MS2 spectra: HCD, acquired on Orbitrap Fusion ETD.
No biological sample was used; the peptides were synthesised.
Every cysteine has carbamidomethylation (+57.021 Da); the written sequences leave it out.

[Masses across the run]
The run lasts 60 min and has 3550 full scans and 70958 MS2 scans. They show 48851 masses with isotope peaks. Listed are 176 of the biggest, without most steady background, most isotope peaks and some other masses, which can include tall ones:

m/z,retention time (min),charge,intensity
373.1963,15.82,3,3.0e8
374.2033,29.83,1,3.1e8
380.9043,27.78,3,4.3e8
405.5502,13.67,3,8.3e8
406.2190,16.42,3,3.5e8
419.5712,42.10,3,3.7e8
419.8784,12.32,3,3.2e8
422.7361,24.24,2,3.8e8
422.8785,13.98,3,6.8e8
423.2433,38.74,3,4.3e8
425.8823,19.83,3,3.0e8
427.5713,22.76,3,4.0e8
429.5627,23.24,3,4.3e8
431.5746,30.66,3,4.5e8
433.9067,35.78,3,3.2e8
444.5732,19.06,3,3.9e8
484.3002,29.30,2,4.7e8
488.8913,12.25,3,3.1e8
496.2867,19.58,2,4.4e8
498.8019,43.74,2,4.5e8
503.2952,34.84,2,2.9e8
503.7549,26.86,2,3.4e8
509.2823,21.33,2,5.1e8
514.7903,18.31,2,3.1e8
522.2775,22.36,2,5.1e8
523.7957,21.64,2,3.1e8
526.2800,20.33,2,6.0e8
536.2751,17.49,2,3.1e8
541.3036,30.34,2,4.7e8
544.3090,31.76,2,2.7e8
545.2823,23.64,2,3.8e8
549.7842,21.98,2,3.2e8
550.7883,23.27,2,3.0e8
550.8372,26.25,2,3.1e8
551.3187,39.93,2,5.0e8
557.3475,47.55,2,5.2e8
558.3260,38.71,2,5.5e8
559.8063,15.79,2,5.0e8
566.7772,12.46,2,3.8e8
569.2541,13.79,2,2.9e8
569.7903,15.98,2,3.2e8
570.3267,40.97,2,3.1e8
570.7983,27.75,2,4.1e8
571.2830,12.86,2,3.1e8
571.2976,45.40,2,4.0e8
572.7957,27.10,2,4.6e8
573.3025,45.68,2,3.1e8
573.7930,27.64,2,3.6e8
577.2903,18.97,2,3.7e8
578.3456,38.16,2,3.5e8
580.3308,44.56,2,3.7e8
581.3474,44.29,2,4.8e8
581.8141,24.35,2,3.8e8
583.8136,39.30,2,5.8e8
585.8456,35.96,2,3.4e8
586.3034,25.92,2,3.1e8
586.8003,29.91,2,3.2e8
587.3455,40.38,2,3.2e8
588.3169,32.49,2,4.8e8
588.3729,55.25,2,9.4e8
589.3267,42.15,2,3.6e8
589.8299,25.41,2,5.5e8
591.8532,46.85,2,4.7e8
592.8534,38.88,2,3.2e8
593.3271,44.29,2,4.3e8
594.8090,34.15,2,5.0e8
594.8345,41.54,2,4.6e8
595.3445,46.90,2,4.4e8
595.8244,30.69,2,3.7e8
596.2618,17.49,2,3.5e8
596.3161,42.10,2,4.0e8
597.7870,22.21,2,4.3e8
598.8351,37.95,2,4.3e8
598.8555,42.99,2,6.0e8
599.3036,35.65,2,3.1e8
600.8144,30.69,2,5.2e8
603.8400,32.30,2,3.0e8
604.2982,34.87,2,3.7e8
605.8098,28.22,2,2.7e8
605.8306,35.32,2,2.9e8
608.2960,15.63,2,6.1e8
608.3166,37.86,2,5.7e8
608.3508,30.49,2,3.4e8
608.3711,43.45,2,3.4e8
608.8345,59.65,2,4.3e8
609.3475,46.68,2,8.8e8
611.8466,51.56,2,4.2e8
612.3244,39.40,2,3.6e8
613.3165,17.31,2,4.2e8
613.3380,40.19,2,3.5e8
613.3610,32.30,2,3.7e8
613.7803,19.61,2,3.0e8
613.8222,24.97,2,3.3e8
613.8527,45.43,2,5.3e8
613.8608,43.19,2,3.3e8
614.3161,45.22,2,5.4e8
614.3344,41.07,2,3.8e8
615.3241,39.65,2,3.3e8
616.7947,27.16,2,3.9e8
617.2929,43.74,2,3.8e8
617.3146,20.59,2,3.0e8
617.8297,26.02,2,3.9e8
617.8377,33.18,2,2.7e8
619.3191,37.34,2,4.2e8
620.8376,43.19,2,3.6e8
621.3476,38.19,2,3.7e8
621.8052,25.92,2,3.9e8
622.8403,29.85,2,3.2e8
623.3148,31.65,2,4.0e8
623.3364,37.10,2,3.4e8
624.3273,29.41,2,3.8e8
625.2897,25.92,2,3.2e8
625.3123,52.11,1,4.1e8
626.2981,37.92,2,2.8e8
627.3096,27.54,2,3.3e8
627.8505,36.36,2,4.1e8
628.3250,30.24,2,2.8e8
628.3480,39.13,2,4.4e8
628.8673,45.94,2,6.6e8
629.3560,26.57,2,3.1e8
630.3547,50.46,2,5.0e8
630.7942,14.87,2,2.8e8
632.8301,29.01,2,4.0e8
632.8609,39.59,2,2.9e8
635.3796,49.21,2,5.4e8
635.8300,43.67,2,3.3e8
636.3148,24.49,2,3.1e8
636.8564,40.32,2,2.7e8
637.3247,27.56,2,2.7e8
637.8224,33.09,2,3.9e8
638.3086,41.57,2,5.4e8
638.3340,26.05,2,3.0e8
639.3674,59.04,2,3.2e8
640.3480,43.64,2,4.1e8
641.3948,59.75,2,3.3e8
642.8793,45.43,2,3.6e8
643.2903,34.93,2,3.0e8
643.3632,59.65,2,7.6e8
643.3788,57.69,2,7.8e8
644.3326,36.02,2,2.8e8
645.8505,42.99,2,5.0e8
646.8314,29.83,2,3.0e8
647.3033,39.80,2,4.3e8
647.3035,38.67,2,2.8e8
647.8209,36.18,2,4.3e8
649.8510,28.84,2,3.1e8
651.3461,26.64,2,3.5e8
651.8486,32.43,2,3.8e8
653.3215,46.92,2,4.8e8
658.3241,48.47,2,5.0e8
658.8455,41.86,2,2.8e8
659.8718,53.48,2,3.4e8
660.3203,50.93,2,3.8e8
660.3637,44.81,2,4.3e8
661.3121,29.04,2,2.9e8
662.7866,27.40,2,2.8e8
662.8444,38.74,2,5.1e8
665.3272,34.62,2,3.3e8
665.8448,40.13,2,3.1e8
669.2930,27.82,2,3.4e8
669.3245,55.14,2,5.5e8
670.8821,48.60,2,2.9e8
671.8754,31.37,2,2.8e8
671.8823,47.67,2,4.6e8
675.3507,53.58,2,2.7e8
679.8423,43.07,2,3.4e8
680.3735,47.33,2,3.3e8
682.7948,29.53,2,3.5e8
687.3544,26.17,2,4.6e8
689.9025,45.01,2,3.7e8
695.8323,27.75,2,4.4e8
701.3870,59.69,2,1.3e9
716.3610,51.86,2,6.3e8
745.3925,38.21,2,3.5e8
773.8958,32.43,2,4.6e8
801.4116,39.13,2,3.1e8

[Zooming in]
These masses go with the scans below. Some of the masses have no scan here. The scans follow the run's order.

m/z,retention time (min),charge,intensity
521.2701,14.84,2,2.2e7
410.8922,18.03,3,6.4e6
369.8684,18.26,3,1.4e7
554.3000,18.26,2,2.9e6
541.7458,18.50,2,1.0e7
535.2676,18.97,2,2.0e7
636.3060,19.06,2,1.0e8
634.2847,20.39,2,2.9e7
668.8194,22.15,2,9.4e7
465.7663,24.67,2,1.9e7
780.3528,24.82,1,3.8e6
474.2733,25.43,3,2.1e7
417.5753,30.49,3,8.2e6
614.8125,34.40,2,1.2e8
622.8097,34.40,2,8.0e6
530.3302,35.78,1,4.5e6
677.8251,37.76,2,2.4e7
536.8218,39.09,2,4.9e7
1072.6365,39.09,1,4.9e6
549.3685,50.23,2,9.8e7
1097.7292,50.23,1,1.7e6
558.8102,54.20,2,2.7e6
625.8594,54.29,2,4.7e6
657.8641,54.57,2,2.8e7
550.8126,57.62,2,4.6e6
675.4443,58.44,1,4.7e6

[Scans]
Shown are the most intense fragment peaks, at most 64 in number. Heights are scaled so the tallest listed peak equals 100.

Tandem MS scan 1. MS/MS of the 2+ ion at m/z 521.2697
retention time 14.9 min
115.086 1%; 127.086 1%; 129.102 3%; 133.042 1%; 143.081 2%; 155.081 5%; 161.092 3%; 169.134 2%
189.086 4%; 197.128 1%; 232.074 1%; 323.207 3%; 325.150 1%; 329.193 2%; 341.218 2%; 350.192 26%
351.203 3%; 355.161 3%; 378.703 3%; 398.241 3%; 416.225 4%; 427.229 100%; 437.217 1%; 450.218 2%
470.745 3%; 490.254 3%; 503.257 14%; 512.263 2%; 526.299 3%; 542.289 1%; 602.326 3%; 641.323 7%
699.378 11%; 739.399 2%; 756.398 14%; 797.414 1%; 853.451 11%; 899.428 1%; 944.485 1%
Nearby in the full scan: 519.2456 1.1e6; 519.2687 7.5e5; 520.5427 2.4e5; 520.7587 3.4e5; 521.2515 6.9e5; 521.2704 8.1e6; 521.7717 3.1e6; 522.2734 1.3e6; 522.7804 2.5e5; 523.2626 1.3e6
What each peak is: 329.19 is y3 | 416.23 is y4 | 503.26 is y5 | 602.33 is y6 | 699.38 is y7 | 350.19 is y7²⁺ | 756.40 is y8 | 378.70 is y8²⁺ | 853.45 is y9 | 427.23 is y9²⁺ | 470.75 is y10²⁺ | 189.09 is b2 | 325.15 is b4-H2O | 161.09 is a2 | 512.26 is p-H2O²⁺ | 127.09 is internal PG-CO | 155.08 is internal PG | 169.13 is internal PV-CO | 197.13 is internal PV | 351.20 is internal PGPV
Call: TSPGPVSSPGR
Confidence: 0.99

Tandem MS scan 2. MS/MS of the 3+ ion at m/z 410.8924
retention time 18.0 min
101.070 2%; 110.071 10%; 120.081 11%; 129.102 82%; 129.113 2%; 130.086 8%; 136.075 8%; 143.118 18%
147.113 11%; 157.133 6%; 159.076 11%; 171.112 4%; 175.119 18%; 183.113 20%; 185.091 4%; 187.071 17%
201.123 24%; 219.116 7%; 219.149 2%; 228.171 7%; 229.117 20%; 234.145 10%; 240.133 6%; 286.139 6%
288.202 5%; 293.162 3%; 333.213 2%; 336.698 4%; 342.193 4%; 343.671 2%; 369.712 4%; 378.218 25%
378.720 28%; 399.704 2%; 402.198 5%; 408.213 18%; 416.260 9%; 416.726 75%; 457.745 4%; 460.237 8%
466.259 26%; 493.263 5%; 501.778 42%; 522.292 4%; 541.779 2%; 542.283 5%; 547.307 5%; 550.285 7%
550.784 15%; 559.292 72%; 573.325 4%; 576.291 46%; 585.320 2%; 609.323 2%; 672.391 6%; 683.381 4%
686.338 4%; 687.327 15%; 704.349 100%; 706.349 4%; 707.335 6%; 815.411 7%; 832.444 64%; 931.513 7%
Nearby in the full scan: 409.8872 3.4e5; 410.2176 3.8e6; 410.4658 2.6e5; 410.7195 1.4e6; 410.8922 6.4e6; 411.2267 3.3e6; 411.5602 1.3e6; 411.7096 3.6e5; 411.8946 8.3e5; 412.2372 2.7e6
What each peak is: 175.12 is y1 | 288.20 is y2 | 416.26 is y3 | 576.29 is y4 | 704.35 is y5 | 832.44 is y6 | 416.73 is y6²⁺ | 931.51 is y7 | 466.26 is y7²⁺ | 501.78 is y8²⁺ | 559.29 is y9²⁺ | 229.12 is b2 | 815.41 is b7 | 687.33 is y5-NH3 | 457.75 is y7-NH3²⁺ | 493.26 is y8-NH3²⁺ | 550.29 is y9-H2O²⁺ | 550.78 is y9-NH3²⁺ | 201.12 is a2 | 143.12 is internal AV-CO | 159.08 is internal DA-CO | 171.11 is internal AV | 187.07 is internal DA | 228.17 is internal VK | 286.14 is internal DAV | 101.07 is imm. Q | 129.11 is imm. R
Call: LDAVKQCQIR
Confidence: 0.99

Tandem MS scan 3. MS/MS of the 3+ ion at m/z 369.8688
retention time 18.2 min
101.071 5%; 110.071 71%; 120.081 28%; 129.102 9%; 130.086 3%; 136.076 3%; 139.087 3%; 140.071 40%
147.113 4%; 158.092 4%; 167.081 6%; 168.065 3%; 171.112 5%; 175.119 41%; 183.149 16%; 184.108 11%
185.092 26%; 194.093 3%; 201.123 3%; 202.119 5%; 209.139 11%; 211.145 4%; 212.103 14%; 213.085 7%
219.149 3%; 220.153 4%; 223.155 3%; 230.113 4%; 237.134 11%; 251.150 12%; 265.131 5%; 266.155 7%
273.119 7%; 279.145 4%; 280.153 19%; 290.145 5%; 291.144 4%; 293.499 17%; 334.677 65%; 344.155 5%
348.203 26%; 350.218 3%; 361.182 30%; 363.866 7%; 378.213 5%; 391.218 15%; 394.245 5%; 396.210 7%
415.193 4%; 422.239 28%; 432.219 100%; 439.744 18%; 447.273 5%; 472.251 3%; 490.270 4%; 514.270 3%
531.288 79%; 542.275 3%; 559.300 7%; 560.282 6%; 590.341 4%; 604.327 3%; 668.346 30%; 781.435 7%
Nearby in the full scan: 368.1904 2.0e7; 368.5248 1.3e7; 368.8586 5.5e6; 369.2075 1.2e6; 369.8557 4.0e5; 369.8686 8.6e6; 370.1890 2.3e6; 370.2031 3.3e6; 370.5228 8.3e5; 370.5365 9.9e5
What each peak is: 175.12 is y1 | 290.15 is y2 | 361.18 is y3 | 432.22 is y4 | 531.29 is y5 | 668.35 is y6 | 334.68 is y6²⁺ | 781.44 is y7 | 391.22 is y7²⁺ | 439.74 is y8²⁺ | 293.50 is y8³⁺ | 490.27 is y9²⁺ | 230.11 is b2 | 158.09 is y1-NH3 | 273.12 is y2-NH3 | 344.16 is y3-NH3 | 415.19 is y4-NH3 | 212.10 is b2-H2O | 213.09 is b2-NH3 | 422.24 is b4-H2O | 559.30 is b5-H2O | 560.28 is b5-NH3 | 280.15 is b5-H2O²⁺ | 101.07 is a1 | 202.12 is a2 | 363.87 is p-H2O³⁺ | 171.11 is internal VA | 183.15 is internal PL-CO | 209.14 is internal HV-CO | 211.15 is internal PL | 223.16 is internal LH-CO | 237.13 is internal HV | 251.15 is internal LH | 348.20 is internal PLH | 350.22 is internal LHV | 447.27 is internal PLHV | 110.07 is imm. H
Call: QTPLHVAADR
Confidence: 0.99

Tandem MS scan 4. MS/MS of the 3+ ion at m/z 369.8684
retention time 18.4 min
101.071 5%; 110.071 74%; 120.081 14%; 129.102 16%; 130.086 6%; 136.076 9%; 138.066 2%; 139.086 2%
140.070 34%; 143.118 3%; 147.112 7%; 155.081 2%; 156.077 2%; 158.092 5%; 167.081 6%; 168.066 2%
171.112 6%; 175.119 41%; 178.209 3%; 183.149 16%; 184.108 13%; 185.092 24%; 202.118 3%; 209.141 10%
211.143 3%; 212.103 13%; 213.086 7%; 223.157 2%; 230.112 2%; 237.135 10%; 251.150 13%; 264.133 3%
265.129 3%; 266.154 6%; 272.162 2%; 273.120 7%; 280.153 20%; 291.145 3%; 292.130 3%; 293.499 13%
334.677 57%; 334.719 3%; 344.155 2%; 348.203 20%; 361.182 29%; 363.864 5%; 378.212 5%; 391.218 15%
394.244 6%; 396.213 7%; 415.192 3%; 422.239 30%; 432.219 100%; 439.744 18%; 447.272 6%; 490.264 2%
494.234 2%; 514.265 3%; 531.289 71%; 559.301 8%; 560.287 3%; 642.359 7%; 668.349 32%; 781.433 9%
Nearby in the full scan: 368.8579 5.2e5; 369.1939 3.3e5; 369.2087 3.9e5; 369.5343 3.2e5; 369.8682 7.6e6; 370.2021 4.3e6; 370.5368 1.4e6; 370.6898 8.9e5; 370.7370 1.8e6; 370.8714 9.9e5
The same precursor as scan 3 and at about the same time. Recurring here: scan 3's y5, y6, y6²⁺, y7, y7²⁺, y8²⁺, y8³⁺ and y9²⁺.
What each peak is: 175.12 is y1 | 361.18 is y3 | 432.22 is y4 | 531.29 is y5 | 668.35 is y6 | 334.68 is y6²⁺ | 781.43 is y7 | 391.22 is y7²⁺ | 439.74 is y8²⁺ | 293.50 is y8³⁺ | 490.26 is y9²⁺ | 230.11 is b2 | 158.09 is y1-NH3 | 273.12 is y2-NH3 | 344.16 is y3-NH3 | 415.19 is y4-NH3 | 514.27 is y5-NH3 | 212.10 is b2-H2O | 213.09 is b2-NH3 | 422.24 is b4-H2O | 559.30 is b5-H2O | 560.29 is b5-NH3 | 280.15 is b5-H2O²⁺ | 101.07 is a1 | 202.12 is a2 | 363.86 is p-H2O³⁺ | 143.12 is internal VA-CO | 171.11 is internal VA | 183.15 is internal PL-CO | 209.14 is internal HV-CO | 211.14 is internal PL | 223.16 is internal LH-CO | 237.14 is internal HV | 251.15 is internal LH | 348.20 is internal PLH | 447.27 is internal PLHV | 110.07 is imm. H
Call: QTPLHVAADR
Confidence: 0.99

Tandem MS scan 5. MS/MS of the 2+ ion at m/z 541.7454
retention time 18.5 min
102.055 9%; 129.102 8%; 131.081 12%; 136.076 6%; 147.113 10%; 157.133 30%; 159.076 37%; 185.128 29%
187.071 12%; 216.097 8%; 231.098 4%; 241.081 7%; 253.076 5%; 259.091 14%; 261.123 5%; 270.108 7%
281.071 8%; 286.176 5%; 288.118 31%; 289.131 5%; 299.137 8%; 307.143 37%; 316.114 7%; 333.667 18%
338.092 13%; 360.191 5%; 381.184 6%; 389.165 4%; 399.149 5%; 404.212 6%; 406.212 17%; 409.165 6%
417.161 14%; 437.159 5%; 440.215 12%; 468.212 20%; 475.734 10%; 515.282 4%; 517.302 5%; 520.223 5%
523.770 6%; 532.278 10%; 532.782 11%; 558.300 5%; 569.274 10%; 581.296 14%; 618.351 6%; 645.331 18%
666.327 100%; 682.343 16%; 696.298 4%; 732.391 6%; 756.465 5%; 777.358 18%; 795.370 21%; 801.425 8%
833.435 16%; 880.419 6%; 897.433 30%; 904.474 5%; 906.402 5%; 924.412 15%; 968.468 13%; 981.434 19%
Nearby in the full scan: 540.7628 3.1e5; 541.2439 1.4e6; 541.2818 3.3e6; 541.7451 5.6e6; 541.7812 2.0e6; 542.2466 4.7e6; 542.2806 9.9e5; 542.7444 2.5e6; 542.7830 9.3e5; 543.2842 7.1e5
What each peak is: 147.11 is y1 | 307.14 is y2 | 406.21 is y3 | 569.27 is y4 | 666.33 is y5 | 333.67 is y5²⁺ | 795.37 is y6 | 924.41 is y7 | 981.43 is y8 | 159.08 is b2 | 288.12 is b3 | 417.16 is b4 | 129.10 is y1-H2O | 289.13 is y2-H2O | 777.36 is y6-H2O | 906.40 is y7-H2O | 270.11 is b3-H2O | 399.15 is b4-H2O | 131.08 is a2 | 389.17 is a4 | 187.07 is internal GE | 231.10 is internal EE-CO | 241.08 is internal EE-H2O | 259.09 is internal EE | 261.12 is internal PY | 316.11 is internal GEE | 360.19 is internal PYV | 520.22 is internal PYVC | 102.06 is imm. E | 136.08 is imm. Y
Call: TGEEPYVCK
Confidence: 0.99

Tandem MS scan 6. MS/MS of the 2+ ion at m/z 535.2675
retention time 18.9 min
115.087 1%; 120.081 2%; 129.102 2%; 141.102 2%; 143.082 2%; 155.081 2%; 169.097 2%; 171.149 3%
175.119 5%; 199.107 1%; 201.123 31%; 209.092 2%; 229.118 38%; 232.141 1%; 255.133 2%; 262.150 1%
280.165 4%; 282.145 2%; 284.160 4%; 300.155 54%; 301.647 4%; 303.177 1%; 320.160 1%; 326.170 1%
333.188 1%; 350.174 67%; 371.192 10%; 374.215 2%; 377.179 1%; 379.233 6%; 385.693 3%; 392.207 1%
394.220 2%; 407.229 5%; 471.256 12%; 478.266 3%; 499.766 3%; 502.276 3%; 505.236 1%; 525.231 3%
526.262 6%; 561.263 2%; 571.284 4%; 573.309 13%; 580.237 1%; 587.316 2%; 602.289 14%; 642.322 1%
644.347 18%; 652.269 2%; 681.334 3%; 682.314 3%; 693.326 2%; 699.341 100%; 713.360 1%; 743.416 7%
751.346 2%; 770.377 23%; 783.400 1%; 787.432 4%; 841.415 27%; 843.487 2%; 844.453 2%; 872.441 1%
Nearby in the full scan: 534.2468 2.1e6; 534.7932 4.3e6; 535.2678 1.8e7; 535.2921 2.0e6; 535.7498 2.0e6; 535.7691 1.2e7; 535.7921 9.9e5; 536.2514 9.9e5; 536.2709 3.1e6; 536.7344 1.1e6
What each peak is: 175.12 is y1 | 377.18 is y3 | 505.24 is y4 | 602.29 is y5 | 301.65 is y5²⁺ | 699.34 is y6 | 350.17 is y6²⁺ | 770.38 is y7 | 385.69 is y7²⁺ | 841.42 is y8 | 229.12 is b2 | 300.16 is b3 | 371.19 is b4 | 681.33 is y6-H2O | 682.31 is y6-NH3 | 282.15 is b3-H2O | 201.12 is a2 | 526.26 is p-H2O²⁺ | 115.09 is internal AA-CO | 141.10 is internal AP-CO | 143.08 is internal AA | 169.10 is internal AP | 525.23 is internal PPQSD
Call: DLAAPPQSDR
Confidence: 0.99

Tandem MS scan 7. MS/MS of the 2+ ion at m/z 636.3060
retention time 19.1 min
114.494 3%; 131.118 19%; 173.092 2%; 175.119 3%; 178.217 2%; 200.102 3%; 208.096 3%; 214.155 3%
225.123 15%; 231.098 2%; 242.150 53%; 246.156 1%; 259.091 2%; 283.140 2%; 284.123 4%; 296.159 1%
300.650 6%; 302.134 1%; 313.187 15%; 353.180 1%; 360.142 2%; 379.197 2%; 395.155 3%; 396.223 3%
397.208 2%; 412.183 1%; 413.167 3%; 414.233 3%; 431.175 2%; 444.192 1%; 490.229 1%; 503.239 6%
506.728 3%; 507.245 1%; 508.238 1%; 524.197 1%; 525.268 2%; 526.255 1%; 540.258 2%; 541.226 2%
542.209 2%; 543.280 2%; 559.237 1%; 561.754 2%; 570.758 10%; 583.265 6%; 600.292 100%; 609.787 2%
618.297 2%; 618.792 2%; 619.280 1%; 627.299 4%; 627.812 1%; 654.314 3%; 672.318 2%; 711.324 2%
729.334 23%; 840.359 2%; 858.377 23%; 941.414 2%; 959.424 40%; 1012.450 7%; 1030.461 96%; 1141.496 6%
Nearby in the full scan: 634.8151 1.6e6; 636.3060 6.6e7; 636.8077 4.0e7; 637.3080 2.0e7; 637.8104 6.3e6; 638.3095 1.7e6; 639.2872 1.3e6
What each peak is: 503.24 is y4 | 600.29 is y5 | 300.65 is y5²⁺ | 729.33 is y6 | 858.38 is y7 | 959.42 is y8 | 1030.46 is y9 | 242.15 is b2 | 313.19 is b3 | 414.23 is b4 | 543.28 is b5 | 672.32 is b6 | 583.27 is y5-NH3 | 711.32 is y6-H2O | 840.36 is y7-H2O | 941.41 is y8-H2O | 1012.45 is y9-H2O | 506.73 is y9-H2O²⁺ | 1141.50 is y10-NH3 | 570.76 is y10-H2O²⁺ | 225.12 is b2-NH3 | 296.16 is b3-NH3 | 396.22 is b4-H2O | 397.21 is b4-NH3 | 525.27 is b5-H2O | 526.26 is b5-NH3 | 654.31 is b6-H2O | 214.16 is a2 | 627.30 is p-H2O²⁺ | 173.09 is internal AT | 200.10 is internal QA | 231.10 is internal TE | 259.09 is internal EE | 284.12 is internal ATE-H2O | 302.13 is internal ATE | 360.14 is internal TEE | 431.18 is internal ATEE | 627.81 is p-H2O²⁺+i
Call: LQATEEPRPCA
Confidence: 0.99

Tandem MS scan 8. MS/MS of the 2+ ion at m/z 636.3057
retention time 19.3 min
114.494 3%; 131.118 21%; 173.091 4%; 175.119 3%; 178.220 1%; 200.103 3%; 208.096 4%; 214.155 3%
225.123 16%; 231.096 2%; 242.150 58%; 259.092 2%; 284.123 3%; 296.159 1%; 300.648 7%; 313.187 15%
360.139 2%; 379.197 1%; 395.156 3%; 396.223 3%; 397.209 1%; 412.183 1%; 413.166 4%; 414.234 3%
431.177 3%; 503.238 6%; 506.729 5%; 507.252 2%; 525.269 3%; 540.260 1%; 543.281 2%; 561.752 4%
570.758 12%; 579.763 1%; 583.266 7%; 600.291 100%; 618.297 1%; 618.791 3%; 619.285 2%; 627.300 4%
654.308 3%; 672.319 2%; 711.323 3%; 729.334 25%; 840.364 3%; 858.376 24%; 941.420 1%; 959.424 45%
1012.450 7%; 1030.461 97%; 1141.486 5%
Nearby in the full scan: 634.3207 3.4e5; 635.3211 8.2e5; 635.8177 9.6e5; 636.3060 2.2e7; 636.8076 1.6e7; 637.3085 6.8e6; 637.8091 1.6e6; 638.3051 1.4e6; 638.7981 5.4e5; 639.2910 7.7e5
Same precursor as scan 7 and at about the same time. The peaks in common include scan 7's b6, y4, y5, y5²⁺, y6, y7, y8 and y9.
What each peak is: 503.24 is y4 | 600.29 is y5 | 300.65 is y5²⁺ | 729.33 is y6 | 858.38 is y7 | 959.42 is y8 | 1030.46 is y9 | 579.76 is y10²⁺ | 242.15 is b2 | 313.19 is b3 | 414.23 is b4 | 543.28 is b5 | 672.32 is b6 | 583.27 is y5-NH3 | 711.32 is y6-H2O | 840.36 is y7-H2O | 941.42 is y8-H2O | 1012.45 is y9-H2O | 506.73 is y9-H2O²⁺ | 1141.49 is y10-NH3 | 570.76 is y10-H2O²⁺ | 225.12 is b2-NH3 | 296.16 is b3-NH3 | 396.22 is b4-H2O | 397.21 is b4-NH3 | 525.27 is b5-H2O | 654.31 is b6-H2O | 214.16 is a2 | 627.30 is p-H2O²⁺ | 173.09 is internal AT | 200.10 is internal QA | 231.10 is internal TE | 259.09 is internal EE | 360.14 is internal TEE | 431.18 is internal ATEE
Call: LQATEEPRPCA
Confidence: 0.99

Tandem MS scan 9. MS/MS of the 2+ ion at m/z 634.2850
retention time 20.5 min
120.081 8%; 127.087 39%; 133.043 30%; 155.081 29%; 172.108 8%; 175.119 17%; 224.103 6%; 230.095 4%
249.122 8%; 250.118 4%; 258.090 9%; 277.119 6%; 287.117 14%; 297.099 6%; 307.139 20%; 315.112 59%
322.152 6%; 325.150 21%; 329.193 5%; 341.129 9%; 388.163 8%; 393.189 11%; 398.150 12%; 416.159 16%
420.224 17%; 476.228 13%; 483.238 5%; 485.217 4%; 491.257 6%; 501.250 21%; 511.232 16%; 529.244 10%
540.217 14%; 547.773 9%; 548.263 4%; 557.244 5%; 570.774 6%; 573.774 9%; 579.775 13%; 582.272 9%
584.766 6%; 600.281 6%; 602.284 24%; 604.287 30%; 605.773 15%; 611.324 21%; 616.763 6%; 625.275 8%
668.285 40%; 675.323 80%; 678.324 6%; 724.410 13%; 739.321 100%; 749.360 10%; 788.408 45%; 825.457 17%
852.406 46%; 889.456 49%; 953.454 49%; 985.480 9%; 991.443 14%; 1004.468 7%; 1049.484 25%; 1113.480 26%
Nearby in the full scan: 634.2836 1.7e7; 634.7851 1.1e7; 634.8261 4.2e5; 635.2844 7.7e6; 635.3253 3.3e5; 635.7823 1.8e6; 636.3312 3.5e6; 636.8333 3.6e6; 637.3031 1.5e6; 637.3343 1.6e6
What each peak is: 175.12 is y1 | 322.15 is y2 | 393.19 is y3 | 668.29 is y5 | 739.32 is y6 | 852.41 is y7 | 953.45 is y8 | 1113.48 is y9 | 557.24 is y9²⁺ | 605.77 is y10²⁺ | 155.08 is b2 | 315.11 is b3 | 416.16 is b4 | 529.24 is b5 | 600.28 is b6 | 329.19 is y3-CH4SO | 476.23 is y4-CH4SO | 604.29 is y5-CH4SO | 675.32 is y6-CH4SO | 788.41 is y7-CH4SO | 889.46 is y8-CH4SO | 1049.48 is y9-CH4SO | 573.77 is y10-CH4SO²⁺ | 297.10 is b3-H2O | 398.15 is b4-H2O | 511.23 is b5-H2O | 582.27 is b6-H2O | 127.09 is a2 | 287.12 is a3 | 388.16 is a4 | 501.25 is a5 | 602.28 is p-CH4SO²⁺ | 625.28 is p-H2O²⁺ | 230.10 is internal PC-CO | 258.09 is internal PC | 133.04 is imm. C(cam)
Call: GPCTLAQM[Oxidation]AM[Oxidation]R
Confidence: 0.99

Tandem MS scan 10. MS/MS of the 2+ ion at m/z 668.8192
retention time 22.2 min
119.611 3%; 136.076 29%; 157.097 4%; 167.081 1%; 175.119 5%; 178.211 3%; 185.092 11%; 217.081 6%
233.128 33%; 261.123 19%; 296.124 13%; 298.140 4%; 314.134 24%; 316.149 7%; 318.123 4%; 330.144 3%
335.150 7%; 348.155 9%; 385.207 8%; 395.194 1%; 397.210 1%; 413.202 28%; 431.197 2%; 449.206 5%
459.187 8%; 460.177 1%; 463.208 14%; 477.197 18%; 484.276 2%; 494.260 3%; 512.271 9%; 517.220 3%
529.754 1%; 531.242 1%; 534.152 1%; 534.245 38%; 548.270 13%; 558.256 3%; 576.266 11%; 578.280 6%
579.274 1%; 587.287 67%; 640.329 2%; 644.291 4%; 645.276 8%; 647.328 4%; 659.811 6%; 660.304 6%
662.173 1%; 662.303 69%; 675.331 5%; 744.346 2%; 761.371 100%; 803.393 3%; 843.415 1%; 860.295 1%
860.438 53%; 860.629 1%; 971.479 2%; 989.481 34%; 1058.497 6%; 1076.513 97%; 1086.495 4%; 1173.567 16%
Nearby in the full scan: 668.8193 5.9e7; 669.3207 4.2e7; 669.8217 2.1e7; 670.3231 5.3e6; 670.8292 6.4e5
What each peak is: 175.12 is y1 | 335.15 is y2 | 463.21 is y3 | 534.25 is y4 | 662.30 is y5 | 761.37 is y6 | 860.44 is y7 | 989.48 is y8 | 1076.51 is y9 | 1173.57 is y10 | 587.29 is y10²⁺ | 261.12 is b2 | 348.16 is b3 | 477.20 is b4 | 576.27 is b5 | 675.33 is b6 | 803.39 is b7 | 318.12 is y2-NH3 | 517.22 is y4-NH3 | 645.28 is y5-NH3 | 744.35 is y6-NH3 | 843.42 is y7-NH3 | 971.48 is y8-H2O | 1058.50 is y9-H2O | 529.75 is y9-H2O²⁺ | 578.28 is y10-H2O²⁺ | 330.14 is b3-H2O | 459.19 is b4-H2O | 558.26 is b5-H2O | 233.13 is a2 | 449.21 is a4 | 548.27 is a5 | 659.81 is p-H2O²⁺ | 660.30 is p-NH3²⁺ | 157.10 is internal PS-CO | 167.08 is internal PS-H2O | 185.09 is internal PS | 217.08 is internal SE | 296.12 is internal PSE-H2O | 298.14 is internal SEV-H2O | 314.13 is internal PSE | 316.15 is internal SEV | 413.20 is internal PSEV | 512.27 is internal PSEVV | 640.33 is internal PSEVVQ | 136.08 is imm. Y
Call: YPSEVVQAQCR
Confidence: 0.99

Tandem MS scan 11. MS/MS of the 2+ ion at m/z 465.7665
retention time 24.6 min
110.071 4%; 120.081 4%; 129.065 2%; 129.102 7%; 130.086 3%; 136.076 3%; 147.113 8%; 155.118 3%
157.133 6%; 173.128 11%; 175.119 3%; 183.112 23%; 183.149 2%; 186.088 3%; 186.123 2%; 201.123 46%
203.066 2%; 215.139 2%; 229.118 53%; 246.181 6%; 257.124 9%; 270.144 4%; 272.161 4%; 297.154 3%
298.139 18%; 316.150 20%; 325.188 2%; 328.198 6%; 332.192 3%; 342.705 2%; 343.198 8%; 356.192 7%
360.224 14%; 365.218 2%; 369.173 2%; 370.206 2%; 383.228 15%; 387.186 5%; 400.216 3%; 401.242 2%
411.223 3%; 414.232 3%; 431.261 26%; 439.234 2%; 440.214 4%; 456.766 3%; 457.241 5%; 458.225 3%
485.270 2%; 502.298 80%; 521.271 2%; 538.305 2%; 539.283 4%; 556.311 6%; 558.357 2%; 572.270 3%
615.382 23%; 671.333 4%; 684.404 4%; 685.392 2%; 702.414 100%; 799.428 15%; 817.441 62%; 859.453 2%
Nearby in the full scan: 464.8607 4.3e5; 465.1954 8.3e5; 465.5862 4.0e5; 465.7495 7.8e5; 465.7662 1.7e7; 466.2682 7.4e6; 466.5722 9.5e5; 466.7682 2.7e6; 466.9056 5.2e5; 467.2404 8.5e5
What each peak is: 147.11 is y1 | 246.18 is y2 | 360.22 is y3 | 431.26 is y4 | 502.30 is y5 | 615.38 is y6 | 702.41 is y7 | 817.44 is y8 | 229.12 is b2 | 316.15 is b3 | 129.10 is y1-H2O | 130.09 is y1-NH3 | 343.20 is y3-NH3 | 414.23 is y4-NH3 | 485.27 is y5-NH3 | 684.40 is y7-H2O | 685.39 is y7-NH3 | 342.71 is y7-H2O²⁺ | 799.43 is y8-H2O | 400.22 is y8-H2O²⁺ | 298.14 is b3-H2O | 411.22 is b4-H2O | 201.12 is a2 | 456.77 is p-H2O²⁺ | 186.09 is internal AN | 203.07 is internal DS | 257.12 is internal AAN | 272.16 is internal SLA | 356.19 is internal AANV | 370.21 is internal LAAN | 387.19 is internal DSLA
Call: LDSLAANVK
Confidence: 0.99

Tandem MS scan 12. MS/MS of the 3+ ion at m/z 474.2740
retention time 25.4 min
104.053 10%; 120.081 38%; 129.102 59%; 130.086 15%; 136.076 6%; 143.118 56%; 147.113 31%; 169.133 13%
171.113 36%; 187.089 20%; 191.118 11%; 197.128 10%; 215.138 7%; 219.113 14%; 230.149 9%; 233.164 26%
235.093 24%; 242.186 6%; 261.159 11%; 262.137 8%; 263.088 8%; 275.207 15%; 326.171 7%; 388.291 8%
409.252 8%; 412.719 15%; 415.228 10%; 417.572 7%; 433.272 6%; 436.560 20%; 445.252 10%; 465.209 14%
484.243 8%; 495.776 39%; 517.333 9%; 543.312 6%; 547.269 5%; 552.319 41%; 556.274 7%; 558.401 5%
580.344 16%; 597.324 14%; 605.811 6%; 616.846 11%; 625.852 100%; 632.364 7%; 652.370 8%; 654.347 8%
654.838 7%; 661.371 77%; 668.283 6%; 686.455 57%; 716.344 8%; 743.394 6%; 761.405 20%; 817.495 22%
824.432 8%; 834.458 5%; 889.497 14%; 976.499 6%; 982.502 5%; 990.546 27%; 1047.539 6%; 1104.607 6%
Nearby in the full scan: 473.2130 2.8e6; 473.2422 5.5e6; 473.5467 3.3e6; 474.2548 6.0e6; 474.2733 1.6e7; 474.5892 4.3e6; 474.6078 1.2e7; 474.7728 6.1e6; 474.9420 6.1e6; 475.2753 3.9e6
What each peak is: 147.11 is y1 | 275.21 is y2 | 388.29 is y3 | 517.33 is y4 | 632.36 is y5 | 761.41 is y6 | 889.50 is y7 | 445.25 is y7²⁺ | 990.55 is y8 | 495.78 is y8²⁺ | 552.32 is y9²⁺ | 625.85 is y10²⁺ | 417.57 is y10³⁺ | 661.37 is y11²⁺ | 171.11 is b2 | 129.10 is y1-H2O | 130.09 is y1-NH3 | 743.39 is y6-H2O | 543.31 is y9-H2O²⁺ | 616.85 is y10-H2O²⁺ | 652.37 is y11-H2O²⁺ | 143.12 is a2 | 191.12 is internal AF-CO | 197.13 is internal LT-H2O | 215.14 is internal LT | 219.11 is internal AF | 230.15 is internal TK | 233.16 is internal FL-CO | 242.19 is internal LK | 261.16 is internal FL | 120.08 is imm. F
Call: VAFLTKEDELKK
Confidence: 0.99

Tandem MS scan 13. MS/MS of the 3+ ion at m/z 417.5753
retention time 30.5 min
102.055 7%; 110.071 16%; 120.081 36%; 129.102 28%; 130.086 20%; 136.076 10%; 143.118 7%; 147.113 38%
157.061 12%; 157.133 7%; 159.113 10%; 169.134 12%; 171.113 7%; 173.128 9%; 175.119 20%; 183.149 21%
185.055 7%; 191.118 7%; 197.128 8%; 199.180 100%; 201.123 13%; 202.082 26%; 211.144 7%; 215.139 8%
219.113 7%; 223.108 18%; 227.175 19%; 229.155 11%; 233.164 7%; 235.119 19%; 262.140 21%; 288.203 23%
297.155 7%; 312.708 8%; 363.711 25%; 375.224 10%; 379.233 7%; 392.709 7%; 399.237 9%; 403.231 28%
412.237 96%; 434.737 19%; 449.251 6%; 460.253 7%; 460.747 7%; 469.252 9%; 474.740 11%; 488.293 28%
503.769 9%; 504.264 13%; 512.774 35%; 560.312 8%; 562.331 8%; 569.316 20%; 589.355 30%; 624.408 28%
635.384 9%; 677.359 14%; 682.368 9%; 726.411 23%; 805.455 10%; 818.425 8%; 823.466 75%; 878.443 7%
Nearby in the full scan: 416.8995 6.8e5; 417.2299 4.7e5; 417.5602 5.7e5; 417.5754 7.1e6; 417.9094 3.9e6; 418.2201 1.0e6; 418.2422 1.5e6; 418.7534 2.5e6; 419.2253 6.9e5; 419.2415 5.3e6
What each peak is: 147.11 is y1 | 262.14 is y2 | 375.22 is y3 | 589.36 is y5 | 726.41 is y6 | 363.71 is y6²⁺ | 823.47 is y7 | 412.24 is y7²⁺ | 512.77 is y9²⁺ | 569.32 is y10²⁺ | 227.18 is b2 | 129.10 is y1-H2O | 130.09 is y1-NH3 | 805.46 is y7-H2O | 403.23 is y7-H2O²⁺ | 460.25 is y8-H2O²⁺ | 460.75 is y8-NH3²⁺ | 503.77 is y9-H2O²⁺ | 504.26 is y9-NH3²⁺ | 560.31 is y10-H2O²⁺ | 199.18 is a2 | 173.13 is internal LS-CO | 197.13 is internal TL-H2O | 201.12 is internal LS | 202.08 is internal SN | 215.14 is internal TL | 235.12 is internal PH | 449.25 is internal PHTL | 562.33 is internal PHTLL | 677.36 is internal PHTLLD | 110.07 is imm. H
Call: LLSNPHTLLDK
Confidence: 0.99

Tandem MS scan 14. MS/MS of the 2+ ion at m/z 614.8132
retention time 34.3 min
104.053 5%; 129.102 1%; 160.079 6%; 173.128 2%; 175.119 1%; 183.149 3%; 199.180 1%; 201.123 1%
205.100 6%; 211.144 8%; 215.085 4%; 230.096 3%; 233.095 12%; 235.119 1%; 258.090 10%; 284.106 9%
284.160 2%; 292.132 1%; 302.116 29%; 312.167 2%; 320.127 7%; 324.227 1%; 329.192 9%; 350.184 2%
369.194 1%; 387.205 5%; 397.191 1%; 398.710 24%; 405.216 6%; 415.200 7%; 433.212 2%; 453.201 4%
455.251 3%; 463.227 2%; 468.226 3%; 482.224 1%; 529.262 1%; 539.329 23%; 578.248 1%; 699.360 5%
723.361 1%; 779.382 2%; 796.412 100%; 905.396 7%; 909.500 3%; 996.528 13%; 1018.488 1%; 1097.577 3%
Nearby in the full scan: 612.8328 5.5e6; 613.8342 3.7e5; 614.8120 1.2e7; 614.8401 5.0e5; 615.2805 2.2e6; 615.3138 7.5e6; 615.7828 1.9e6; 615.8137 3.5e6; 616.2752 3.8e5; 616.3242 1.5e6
What each peak is: 175.12 is y1 | 329.19 is y3 | 539.33 is y5 | 699.36 is y6 | 350.18 is y6²⁺ | 796.41 is y7 | 398.71 is y7²⁺ | 909.50 is y8 | 455.25 is y8²⁺ | 996.53 is y9 | 1097.58 is y10 | 233.10 is b2 | 320.13 is b3 | 433.21 is b4 | 312.17 is y3-NH3 | 779.38 is y7-NH3 | 215.09 is b2-H2O | 302.12 is b3-H2O | 415.20 is b4-H2O | 205.10 is a2 | 292.13 is a3 | 405.22 is a4 | 173.13 is internal SL-CO | 183.15 is internal LP-CO | 201.12 is internal SL | 211.14 is internal LP | 230.10 is internal PC-CO | 258.09 is internal PC | 468.23 is internal LPCP | 104.05 is imm. M
Call: MTSLPCPLPGR
Confidence: 0.99

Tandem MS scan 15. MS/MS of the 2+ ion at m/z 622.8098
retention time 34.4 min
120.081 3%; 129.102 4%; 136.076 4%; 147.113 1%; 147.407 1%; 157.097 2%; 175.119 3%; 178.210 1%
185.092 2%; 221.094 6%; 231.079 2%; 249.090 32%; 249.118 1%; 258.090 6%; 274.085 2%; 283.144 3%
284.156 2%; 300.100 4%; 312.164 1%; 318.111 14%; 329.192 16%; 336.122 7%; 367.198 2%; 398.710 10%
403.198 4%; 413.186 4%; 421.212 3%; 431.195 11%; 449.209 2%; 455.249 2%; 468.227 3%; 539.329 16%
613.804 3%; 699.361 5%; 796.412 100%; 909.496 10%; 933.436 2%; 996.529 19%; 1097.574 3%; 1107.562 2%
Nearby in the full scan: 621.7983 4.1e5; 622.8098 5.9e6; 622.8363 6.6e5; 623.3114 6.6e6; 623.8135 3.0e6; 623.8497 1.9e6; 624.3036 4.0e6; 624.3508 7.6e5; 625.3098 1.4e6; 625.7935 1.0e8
Against scan 14, this peptide measures about 15.99 Da heavier. Recurring here: that scan's y5, y6, y7, y7²⁺, y8, y8²⁺, y9 and y10. Shifted by that mass: that scan's b2 to 249.09, b3 to 336.12, b4 to 449.21.
What each peak is: 175.12 is y1 | 329.19 is y3 | 539.33 is y5 | 699.36 is y6 | 796.41 is y7 | 398.71 is y7²⁺ | 909.50 is y8 | 455.25 is y8²⁺ | 996.53 is y9 | 1097.57 is y10 | 249.09 is b2 | 336.12 is b3 | 449.21 is b4 | 312.16 is y3-NH3 | 185.09 is b2-CH4SO | 231.08 is b2-H2O | 318.11 is b3-H2O | 431.20 is b4-H2O | 221.09 is a2 | 421.21 is a4 | 613.80 is p-H2O²⁺ | 258.09 is internal PC | 468.23 is internal LPCP
Call: M[Oxidation]TSLPCPLPGR
Confidence: 0.99

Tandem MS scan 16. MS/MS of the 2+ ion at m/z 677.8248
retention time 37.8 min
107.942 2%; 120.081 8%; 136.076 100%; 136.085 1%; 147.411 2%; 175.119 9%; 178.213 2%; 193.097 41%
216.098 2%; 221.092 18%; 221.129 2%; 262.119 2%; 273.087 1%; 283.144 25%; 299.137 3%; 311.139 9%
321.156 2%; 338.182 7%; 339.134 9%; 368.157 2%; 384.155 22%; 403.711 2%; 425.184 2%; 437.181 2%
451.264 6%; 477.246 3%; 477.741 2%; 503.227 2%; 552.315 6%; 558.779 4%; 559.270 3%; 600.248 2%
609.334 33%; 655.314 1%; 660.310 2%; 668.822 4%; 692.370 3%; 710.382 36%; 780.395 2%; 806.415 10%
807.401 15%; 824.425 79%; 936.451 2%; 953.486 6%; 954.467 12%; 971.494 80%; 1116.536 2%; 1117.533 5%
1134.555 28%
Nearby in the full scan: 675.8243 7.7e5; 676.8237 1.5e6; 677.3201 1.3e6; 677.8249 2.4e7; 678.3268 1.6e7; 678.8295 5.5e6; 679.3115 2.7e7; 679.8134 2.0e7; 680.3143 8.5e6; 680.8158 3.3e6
What each peak is: 175.12 is y1 | 338.18 is y2 | 451.26 is y3 | 552.32 is y4 | 609.33 is y5 | 710.38 is y6 | 824.43 is y7 | 971.49 is y8 | 1134.56 is y9 | 221.09 is b2 | 384.16 is b3 | 321.16 is y2-NH3 | 692.37 is y6-H2O | 806.42 is y7-H2O | 807.40 is y7-NH3 | 403.71 is y7-H2O²⁺ | 953.49 is y8-H2O | 954.47 is y8-NH3 | 477.25 is y8-H2O²⁺ | 477.74 is y8-NH3²⁺ | 1116.54 is y9-H2O | 1117.53 is y9-NH3 | 558.78 is y9-H2O²⁺ | 559.27 is y9-NH3²⁺ | 193.10 is a2 | 668.82 is p-H2O²⁺ | 216.10 is internal NT | 262.12 is internal FN | 283.14 is internal YF-CO | 311.14 is internal YF | 425.18 is internal YFN | 120.08 is imm. F | 136.08 is imm. Y
Call: GYYFNTGTLYR
Confidence: 0.99

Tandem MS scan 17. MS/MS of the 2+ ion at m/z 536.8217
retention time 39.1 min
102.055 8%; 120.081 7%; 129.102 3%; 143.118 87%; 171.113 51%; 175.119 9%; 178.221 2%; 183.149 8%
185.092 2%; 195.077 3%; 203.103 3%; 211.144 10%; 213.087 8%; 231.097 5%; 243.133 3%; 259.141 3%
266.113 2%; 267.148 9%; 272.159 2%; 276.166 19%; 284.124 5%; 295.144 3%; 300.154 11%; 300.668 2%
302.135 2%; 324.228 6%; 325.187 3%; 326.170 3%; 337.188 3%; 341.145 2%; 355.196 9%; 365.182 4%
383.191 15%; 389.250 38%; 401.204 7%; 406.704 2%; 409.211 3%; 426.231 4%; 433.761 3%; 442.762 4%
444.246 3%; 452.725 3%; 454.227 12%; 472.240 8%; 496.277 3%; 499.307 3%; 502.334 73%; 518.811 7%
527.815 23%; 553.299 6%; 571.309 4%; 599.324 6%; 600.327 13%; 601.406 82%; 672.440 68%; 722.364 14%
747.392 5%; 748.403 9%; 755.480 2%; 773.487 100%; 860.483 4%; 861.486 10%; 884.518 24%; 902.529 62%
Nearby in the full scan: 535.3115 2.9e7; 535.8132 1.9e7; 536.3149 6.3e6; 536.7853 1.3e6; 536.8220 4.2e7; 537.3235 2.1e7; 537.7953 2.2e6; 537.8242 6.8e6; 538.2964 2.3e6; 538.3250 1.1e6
What each peak is: 175.12 is y1 | 276.17 is y2 | 389.25 is y3 | 502.33 is y4 | 601.41 is y5 | 672.44 is y6 | 773.49 is y7 | 902.53 is y8 | 171.11 is b2 | 300.15 is b3 | 401.20 is b4 | 472.24 is b5 | 571.31 is b6 | 259.14 is y2-NH3 | 755.48 is y7-H2O | 884.52 is y8-H2O | 442.76 is y8-H2O²⁺ | 499.31 is y9-H2O²⁺ | 383.19 is b4-H2O | 454.23 is b5-H2O | 553.30 is b6-H2O | 143.12 is a2 | 272.16 is a3 | 444.25 is a5 | 527.82 is p-H2O²⁺ | 203.10 is internal ET-CO | 213.09 is internal ET-H2O | 231.10 is internal ET | 243.13 is internal LE | 284.12 is internal ETA-H2O | 302.14 is internal ETA | 102.06 is imm. E
Call: GLETAVLLTR
Confidence: 0.99

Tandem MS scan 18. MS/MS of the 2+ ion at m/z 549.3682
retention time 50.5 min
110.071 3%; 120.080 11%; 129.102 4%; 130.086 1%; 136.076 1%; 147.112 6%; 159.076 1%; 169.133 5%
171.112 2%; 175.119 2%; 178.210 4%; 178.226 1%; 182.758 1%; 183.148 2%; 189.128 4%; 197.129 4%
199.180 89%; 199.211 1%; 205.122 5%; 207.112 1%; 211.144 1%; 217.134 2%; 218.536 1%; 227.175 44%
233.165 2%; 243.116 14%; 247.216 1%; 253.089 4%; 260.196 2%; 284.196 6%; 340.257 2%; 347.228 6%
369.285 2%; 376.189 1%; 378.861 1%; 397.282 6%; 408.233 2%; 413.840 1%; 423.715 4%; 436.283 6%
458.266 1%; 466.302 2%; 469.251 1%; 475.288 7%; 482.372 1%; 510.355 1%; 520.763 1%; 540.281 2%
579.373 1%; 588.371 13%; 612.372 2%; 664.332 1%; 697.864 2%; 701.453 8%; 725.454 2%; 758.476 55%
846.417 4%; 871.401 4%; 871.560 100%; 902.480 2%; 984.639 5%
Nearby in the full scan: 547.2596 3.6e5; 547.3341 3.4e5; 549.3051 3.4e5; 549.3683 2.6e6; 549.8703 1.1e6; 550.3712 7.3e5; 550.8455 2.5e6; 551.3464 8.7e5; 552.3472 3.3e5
What each peak is: 147.11 is y1 | 260.20 is y2 | 347.23 is y3 | 475.29 is y4 | 588.37 is y5 | 701.45 is y6 | 758.48 is y7 | 871.56 is y8 | 436.28 is y8²⁺ | 984.64 is y9 | 227.18 is b2 | 340.26 is b3 | 397.28 is b4 | 129.10 is y1-H2O | 130.09 is y1-NH3 | 199.18 is a2 | 369.29 is a4 | 171.11 is internal LG | 284.20 is internal ILG
Call: LILGLIQSIK
Confidence: 0.99

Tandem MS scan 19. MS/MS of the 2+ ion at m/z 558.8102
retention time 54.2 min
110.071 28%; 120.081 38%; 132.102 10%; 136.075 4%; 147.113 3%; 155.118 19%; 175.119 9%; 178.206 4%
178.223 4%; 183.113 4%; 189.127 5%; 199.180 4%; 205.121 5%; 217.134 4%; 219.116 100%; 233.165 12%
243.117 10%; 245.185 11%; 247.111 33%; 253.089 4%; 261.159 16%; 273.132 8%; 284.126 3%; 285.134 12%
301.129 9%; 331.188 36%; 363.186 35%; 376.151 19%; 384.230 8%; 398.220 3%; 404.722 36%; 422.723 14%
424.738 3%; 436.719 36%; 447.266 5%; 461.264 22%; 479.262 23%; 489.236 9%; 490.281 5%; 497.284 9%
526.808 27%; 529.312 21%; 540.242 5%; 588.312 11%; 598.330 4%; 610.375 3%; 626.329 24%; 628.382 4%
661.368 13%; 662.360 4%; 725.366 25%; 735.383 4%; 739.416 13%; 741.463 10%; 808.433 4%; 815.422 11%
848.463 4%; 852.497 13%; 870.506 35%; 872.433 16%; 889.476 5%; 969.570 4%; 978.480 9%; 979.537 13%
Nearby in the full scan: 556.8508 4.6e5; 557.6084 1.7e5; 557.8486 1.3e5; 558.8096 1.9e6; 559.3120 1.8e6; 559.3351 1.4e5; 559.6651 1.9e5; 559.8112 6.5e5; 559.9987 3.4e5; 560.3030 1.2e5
What each peak is: 132.10 is y1 | 245.19 is y2 | 529.31 is y4 | 628.38 is y5 | 741.46 is y6 | 870.51 is y7 | 969.57 is y8 | 247.11 is b2 | 376.15 is b3 | 489.24 is b4 | 725.37 is b6 | 363.19 is b6²⁺ | 872.43 is b7 | 436.72 is b7²⁺ | 852.50 is y7-H2O | 183.11 is b2-CH4SO | 661.37 is b6-CH4SO | 808.43 is b7-CH4SO | 219.12 is a2 | 526.81 is p-CH4SO²⁺ | 233.17 is internal FL-CO | 261.16 is internal FL | 285.13 is internal HF | 398.22 is internal HFL | 479.26 is internal ELVH | 497.28 is internal LVHF | 110.07 is imm. H | 120.08 is imm. F
Call: M[Oxidation]VELVHFLL
Confidence: 0.99

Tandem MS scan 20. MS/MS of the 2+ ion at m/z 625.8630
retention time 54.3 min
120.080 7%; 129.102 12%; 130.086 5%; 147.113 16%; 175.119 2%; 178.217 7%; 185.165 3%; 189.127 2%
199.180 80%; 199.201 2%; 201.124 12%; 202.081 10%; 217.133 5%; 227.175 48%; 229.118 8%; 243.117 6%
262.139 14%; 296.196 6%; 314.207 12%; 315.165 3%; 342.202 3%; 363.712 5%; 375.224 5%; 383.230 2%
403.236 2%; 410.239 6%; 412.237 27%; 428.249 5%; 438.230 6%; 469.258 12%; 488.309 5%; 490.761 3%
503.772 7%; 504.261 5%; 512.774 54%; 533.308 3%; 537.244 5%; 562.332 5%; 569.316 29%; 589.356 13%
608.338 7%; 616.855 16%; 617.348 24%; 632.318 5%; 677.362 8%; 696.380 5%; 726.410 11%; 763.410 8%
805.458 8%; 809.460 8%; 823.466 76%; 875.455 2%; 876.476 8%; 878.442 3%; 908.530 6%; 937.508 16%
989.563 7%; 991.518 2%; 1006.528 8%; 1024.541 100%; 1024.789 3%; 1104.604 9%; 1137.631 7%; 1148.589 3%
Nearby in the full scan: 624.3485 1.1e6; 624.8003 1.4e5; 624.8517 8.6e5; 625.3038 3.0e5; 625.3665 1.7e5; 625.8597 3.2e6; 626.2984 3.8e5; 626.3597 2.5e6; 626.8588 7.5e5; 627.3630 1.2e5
Same neutral mass as scan 13, in a different charge state, but 24 min later. Recurring here: scan 13's y3, y5, y6, y6²⁺, y7, y7²⁺, y9²⁺ and y10²⁺.
What each peak is: 147.11 is y1 | 262.14 is y2 | 375.22 is y3 | 488.31 is y4 | 589.36 is y5 | 726.41 is y6 | 363.71 is y6²⁺ | 823.47 is y7 | 412.24 is y7²⁺ | 937.51 is y8 | 469.26 is y8²⁺ | 1024.54 is y9 | 512.77 is y9²⁺ | 1137.63 is y10 | 569.32 is y10²⁺ | 227.18 is b2 | 314.21 is b3 | 428.25 is b4 | 763.41 is b7 | 1104.60 is b10 | 129.10 is y1-H2O | 130.09 is y1-NH3 | 805.46 is y7-H2O | 403.24 is y7-H2O²⁺ | 1006.53 is y9-H2O | 503.77 is y9-H2O²⁺ | 504.26 is y9-NH3²⁺ | 296.20 is b3-H2O | 410.24 is b4-H2O | 199.18 is a2 | 616.86 is p-H2O²⁺ | 617.35 is p-NH3²⁺ | 201.12 is internal LS | 202.08 is internal SN | 229.12 is internal LD | 315.17 is internal LSN | 342.20 is internal LLD | 562.33 is internal PHTLL | 677.36 is internal PHTLLD
Call: LLSNPHTLLDK
Confidence: 0.90

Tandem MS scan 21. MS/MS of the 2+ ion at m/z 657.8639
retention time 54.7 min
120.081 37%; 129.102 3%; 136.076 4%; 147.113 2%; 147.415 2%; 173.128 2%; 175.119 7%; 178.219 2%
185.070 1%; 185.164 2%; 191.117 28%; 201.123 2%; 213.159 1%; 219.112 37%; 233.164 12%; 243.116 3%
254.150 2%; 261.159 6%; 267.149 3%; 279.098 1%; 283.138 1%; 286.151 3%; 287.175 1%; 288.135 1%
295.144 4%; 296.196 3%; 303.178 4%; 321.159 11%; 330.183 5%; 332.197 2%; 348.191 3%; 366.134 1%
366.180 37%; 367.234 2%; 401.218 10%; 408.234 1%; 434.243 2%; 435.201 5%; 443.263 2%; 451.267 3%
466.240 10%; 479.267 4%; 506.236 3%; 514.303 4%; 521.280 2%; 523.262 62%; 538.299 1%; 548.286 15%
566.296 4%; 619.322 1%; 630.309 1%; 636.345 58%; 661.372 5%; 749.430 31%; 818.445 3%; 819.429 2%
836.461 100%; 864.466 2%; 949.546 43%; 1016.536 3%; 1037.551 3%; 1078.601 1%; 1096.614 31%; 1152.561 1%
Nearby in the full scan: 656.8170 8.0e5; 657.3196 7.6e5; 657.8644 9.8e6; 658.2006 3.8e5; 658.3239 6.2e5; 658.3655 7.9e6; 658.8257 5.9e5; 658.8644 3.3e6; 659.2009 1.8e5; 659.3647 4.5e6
What each peak is: 175.12 is y1 | 303.18 is y2 | 466.24 is y3 | 523.26 is y4 | 636.35 is y5 | 749.43 is y6 | 836.46 is y7 | 949.55 is y8 | 1096.61 is y9 | 219.11 is b2 | 366.18 is b3 | 479.27 is b4 | 566.30 is b5 | 286.15 is y2-NH3 | 506.24 is y4-NH3 | 619.32 is y5-NH3 | 818.45 is y7-H2O | 819.43 is y7-NH3 | 1078.60 is y9-H2O | 548.29 is b5-H2O | 661.37 is b6-H2O | 191.12 is a2 | 451.27 is a4 | 538.30 is a5 | 173.13 is internal LS-CO | 201.12 is internal LS | 233.16 is internal FL-CO | 261.16 is internal FL | 267.15 is internal FF-CO | 295.14 is internal FF | 330.18 is internal FLS-H2O | 348.19 is internal FLS | 408.23 is internal FFL | 120.08 is imm. F | 136.08 is imm. Y
Call: AFFLSILGYQR
Confidence: 0.99

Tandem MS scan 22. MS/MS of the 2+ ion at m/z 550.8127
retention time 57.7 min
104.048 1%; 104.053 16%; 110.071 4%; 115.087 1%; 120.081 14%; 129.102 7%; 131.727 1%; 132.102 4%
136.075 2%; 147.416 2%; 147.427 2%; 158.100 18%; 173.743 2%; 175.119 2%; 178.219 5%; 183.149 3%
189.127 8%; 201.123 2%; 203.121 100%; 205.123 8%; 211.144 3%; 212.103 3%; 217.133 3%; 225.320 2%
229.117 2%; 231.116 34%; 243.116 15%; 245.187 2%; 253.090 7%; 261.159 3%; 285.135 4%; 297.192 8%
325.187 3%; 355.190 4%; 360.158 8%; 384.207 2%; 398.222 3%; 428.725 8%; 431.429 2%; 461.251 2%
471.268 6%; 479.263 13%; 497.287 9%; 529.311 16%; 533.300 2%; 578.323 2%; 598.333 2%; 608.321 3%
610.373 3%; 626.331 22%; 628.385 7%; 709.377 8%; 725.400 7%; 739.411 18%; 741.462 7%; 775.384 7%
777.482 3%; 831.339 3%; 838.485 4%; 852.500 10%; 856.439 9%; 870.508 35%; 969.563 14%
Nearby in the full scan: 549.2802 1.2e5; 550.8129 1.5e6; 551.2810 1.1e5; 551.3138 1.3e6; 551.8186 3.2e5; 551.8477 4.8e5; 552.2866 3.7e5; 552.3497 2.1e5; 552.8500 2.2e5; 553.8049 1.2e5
Relative to scan 19, this peptide measures about 16.00 Da lighter. Recurring here: scan 19's y1, y2, y4, y5, y6, y7 and y8. Shifted by that mass, divided by the ion's charge: that scan's b2 to 231.12, b3 to 360.16, b6 to 709.38, b6²⁺ to 355.19, b7 to 856.44.
What each peak is: 132.10 is y1 | 245.19 is y2 | 529.31 is y4 | 628.39 is y5 | 741.46 is y6 | 870.51 is y7 | 969.56 is y8 | 231.12 is b2 | 360.16 is b3 | 709.38 is b6 | 355.19 is b6²⁺ | 856.44 is b7 | 428.73 is b7²⁺ | 852.50 is y7-H2O | 203.12 is a2 | 201.12 is internal VE-CO | 229.12 is internal VE | 261.16 is internal FL | 285.14 is internal HF | 384.21 is internal VHF | 398.22 is internal HFL | 479.26 is internal ELVH | 497.29 is internal LVHF | 104.05 is imm. M | 110.07 is imm. H | 120.08 is imm. F
Call: MVELVHFLL
Confidence: 0.99

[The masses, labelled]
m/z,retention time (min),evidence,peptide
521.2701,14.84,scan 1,TSPGPVSSPGR
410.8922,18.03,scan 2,LDAVKQCQIR
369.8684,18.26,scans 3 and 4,QTPLHVAADR
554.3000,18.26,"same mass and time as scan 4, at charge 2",QTPLHVAADR
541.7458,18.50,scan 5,TGEEPYVCK
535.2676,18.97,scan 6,DLAAPPQSDR
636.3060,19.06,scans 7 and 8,LQATEEPRPCA
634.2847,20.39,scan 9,GPCTLAQM[Oxidation]AM[Oxidation]R
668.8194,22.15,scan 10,YPSEVVQAQCR
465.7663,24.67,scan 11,LDSLAANVK
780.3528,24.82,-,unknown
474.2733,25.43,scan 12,VAFLTKEDELKK
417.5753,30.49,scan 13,LLSNPHTLLDK
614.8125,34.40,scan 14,MTSLPCPLPGR
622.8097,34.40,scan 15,M[Oxidation]TSLPCPLPGR
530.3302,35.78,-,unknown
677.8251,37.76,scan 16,GYYFNTGTLYR
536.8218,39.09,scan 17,GLETAVLLTR
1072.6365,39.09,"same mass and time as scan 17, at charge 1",GLETAVLLTR
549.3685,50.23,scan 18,LILGLIQSIK
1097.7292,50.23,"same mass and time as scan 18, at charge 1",LILGLIQSIK
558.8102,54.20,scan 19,M[Oxidation]VELVHFLL
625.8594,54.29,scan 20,LLSNPHTLLDK
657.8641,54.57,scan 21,AFFLSILGYQR
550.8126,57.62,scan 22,MVELVHFLL
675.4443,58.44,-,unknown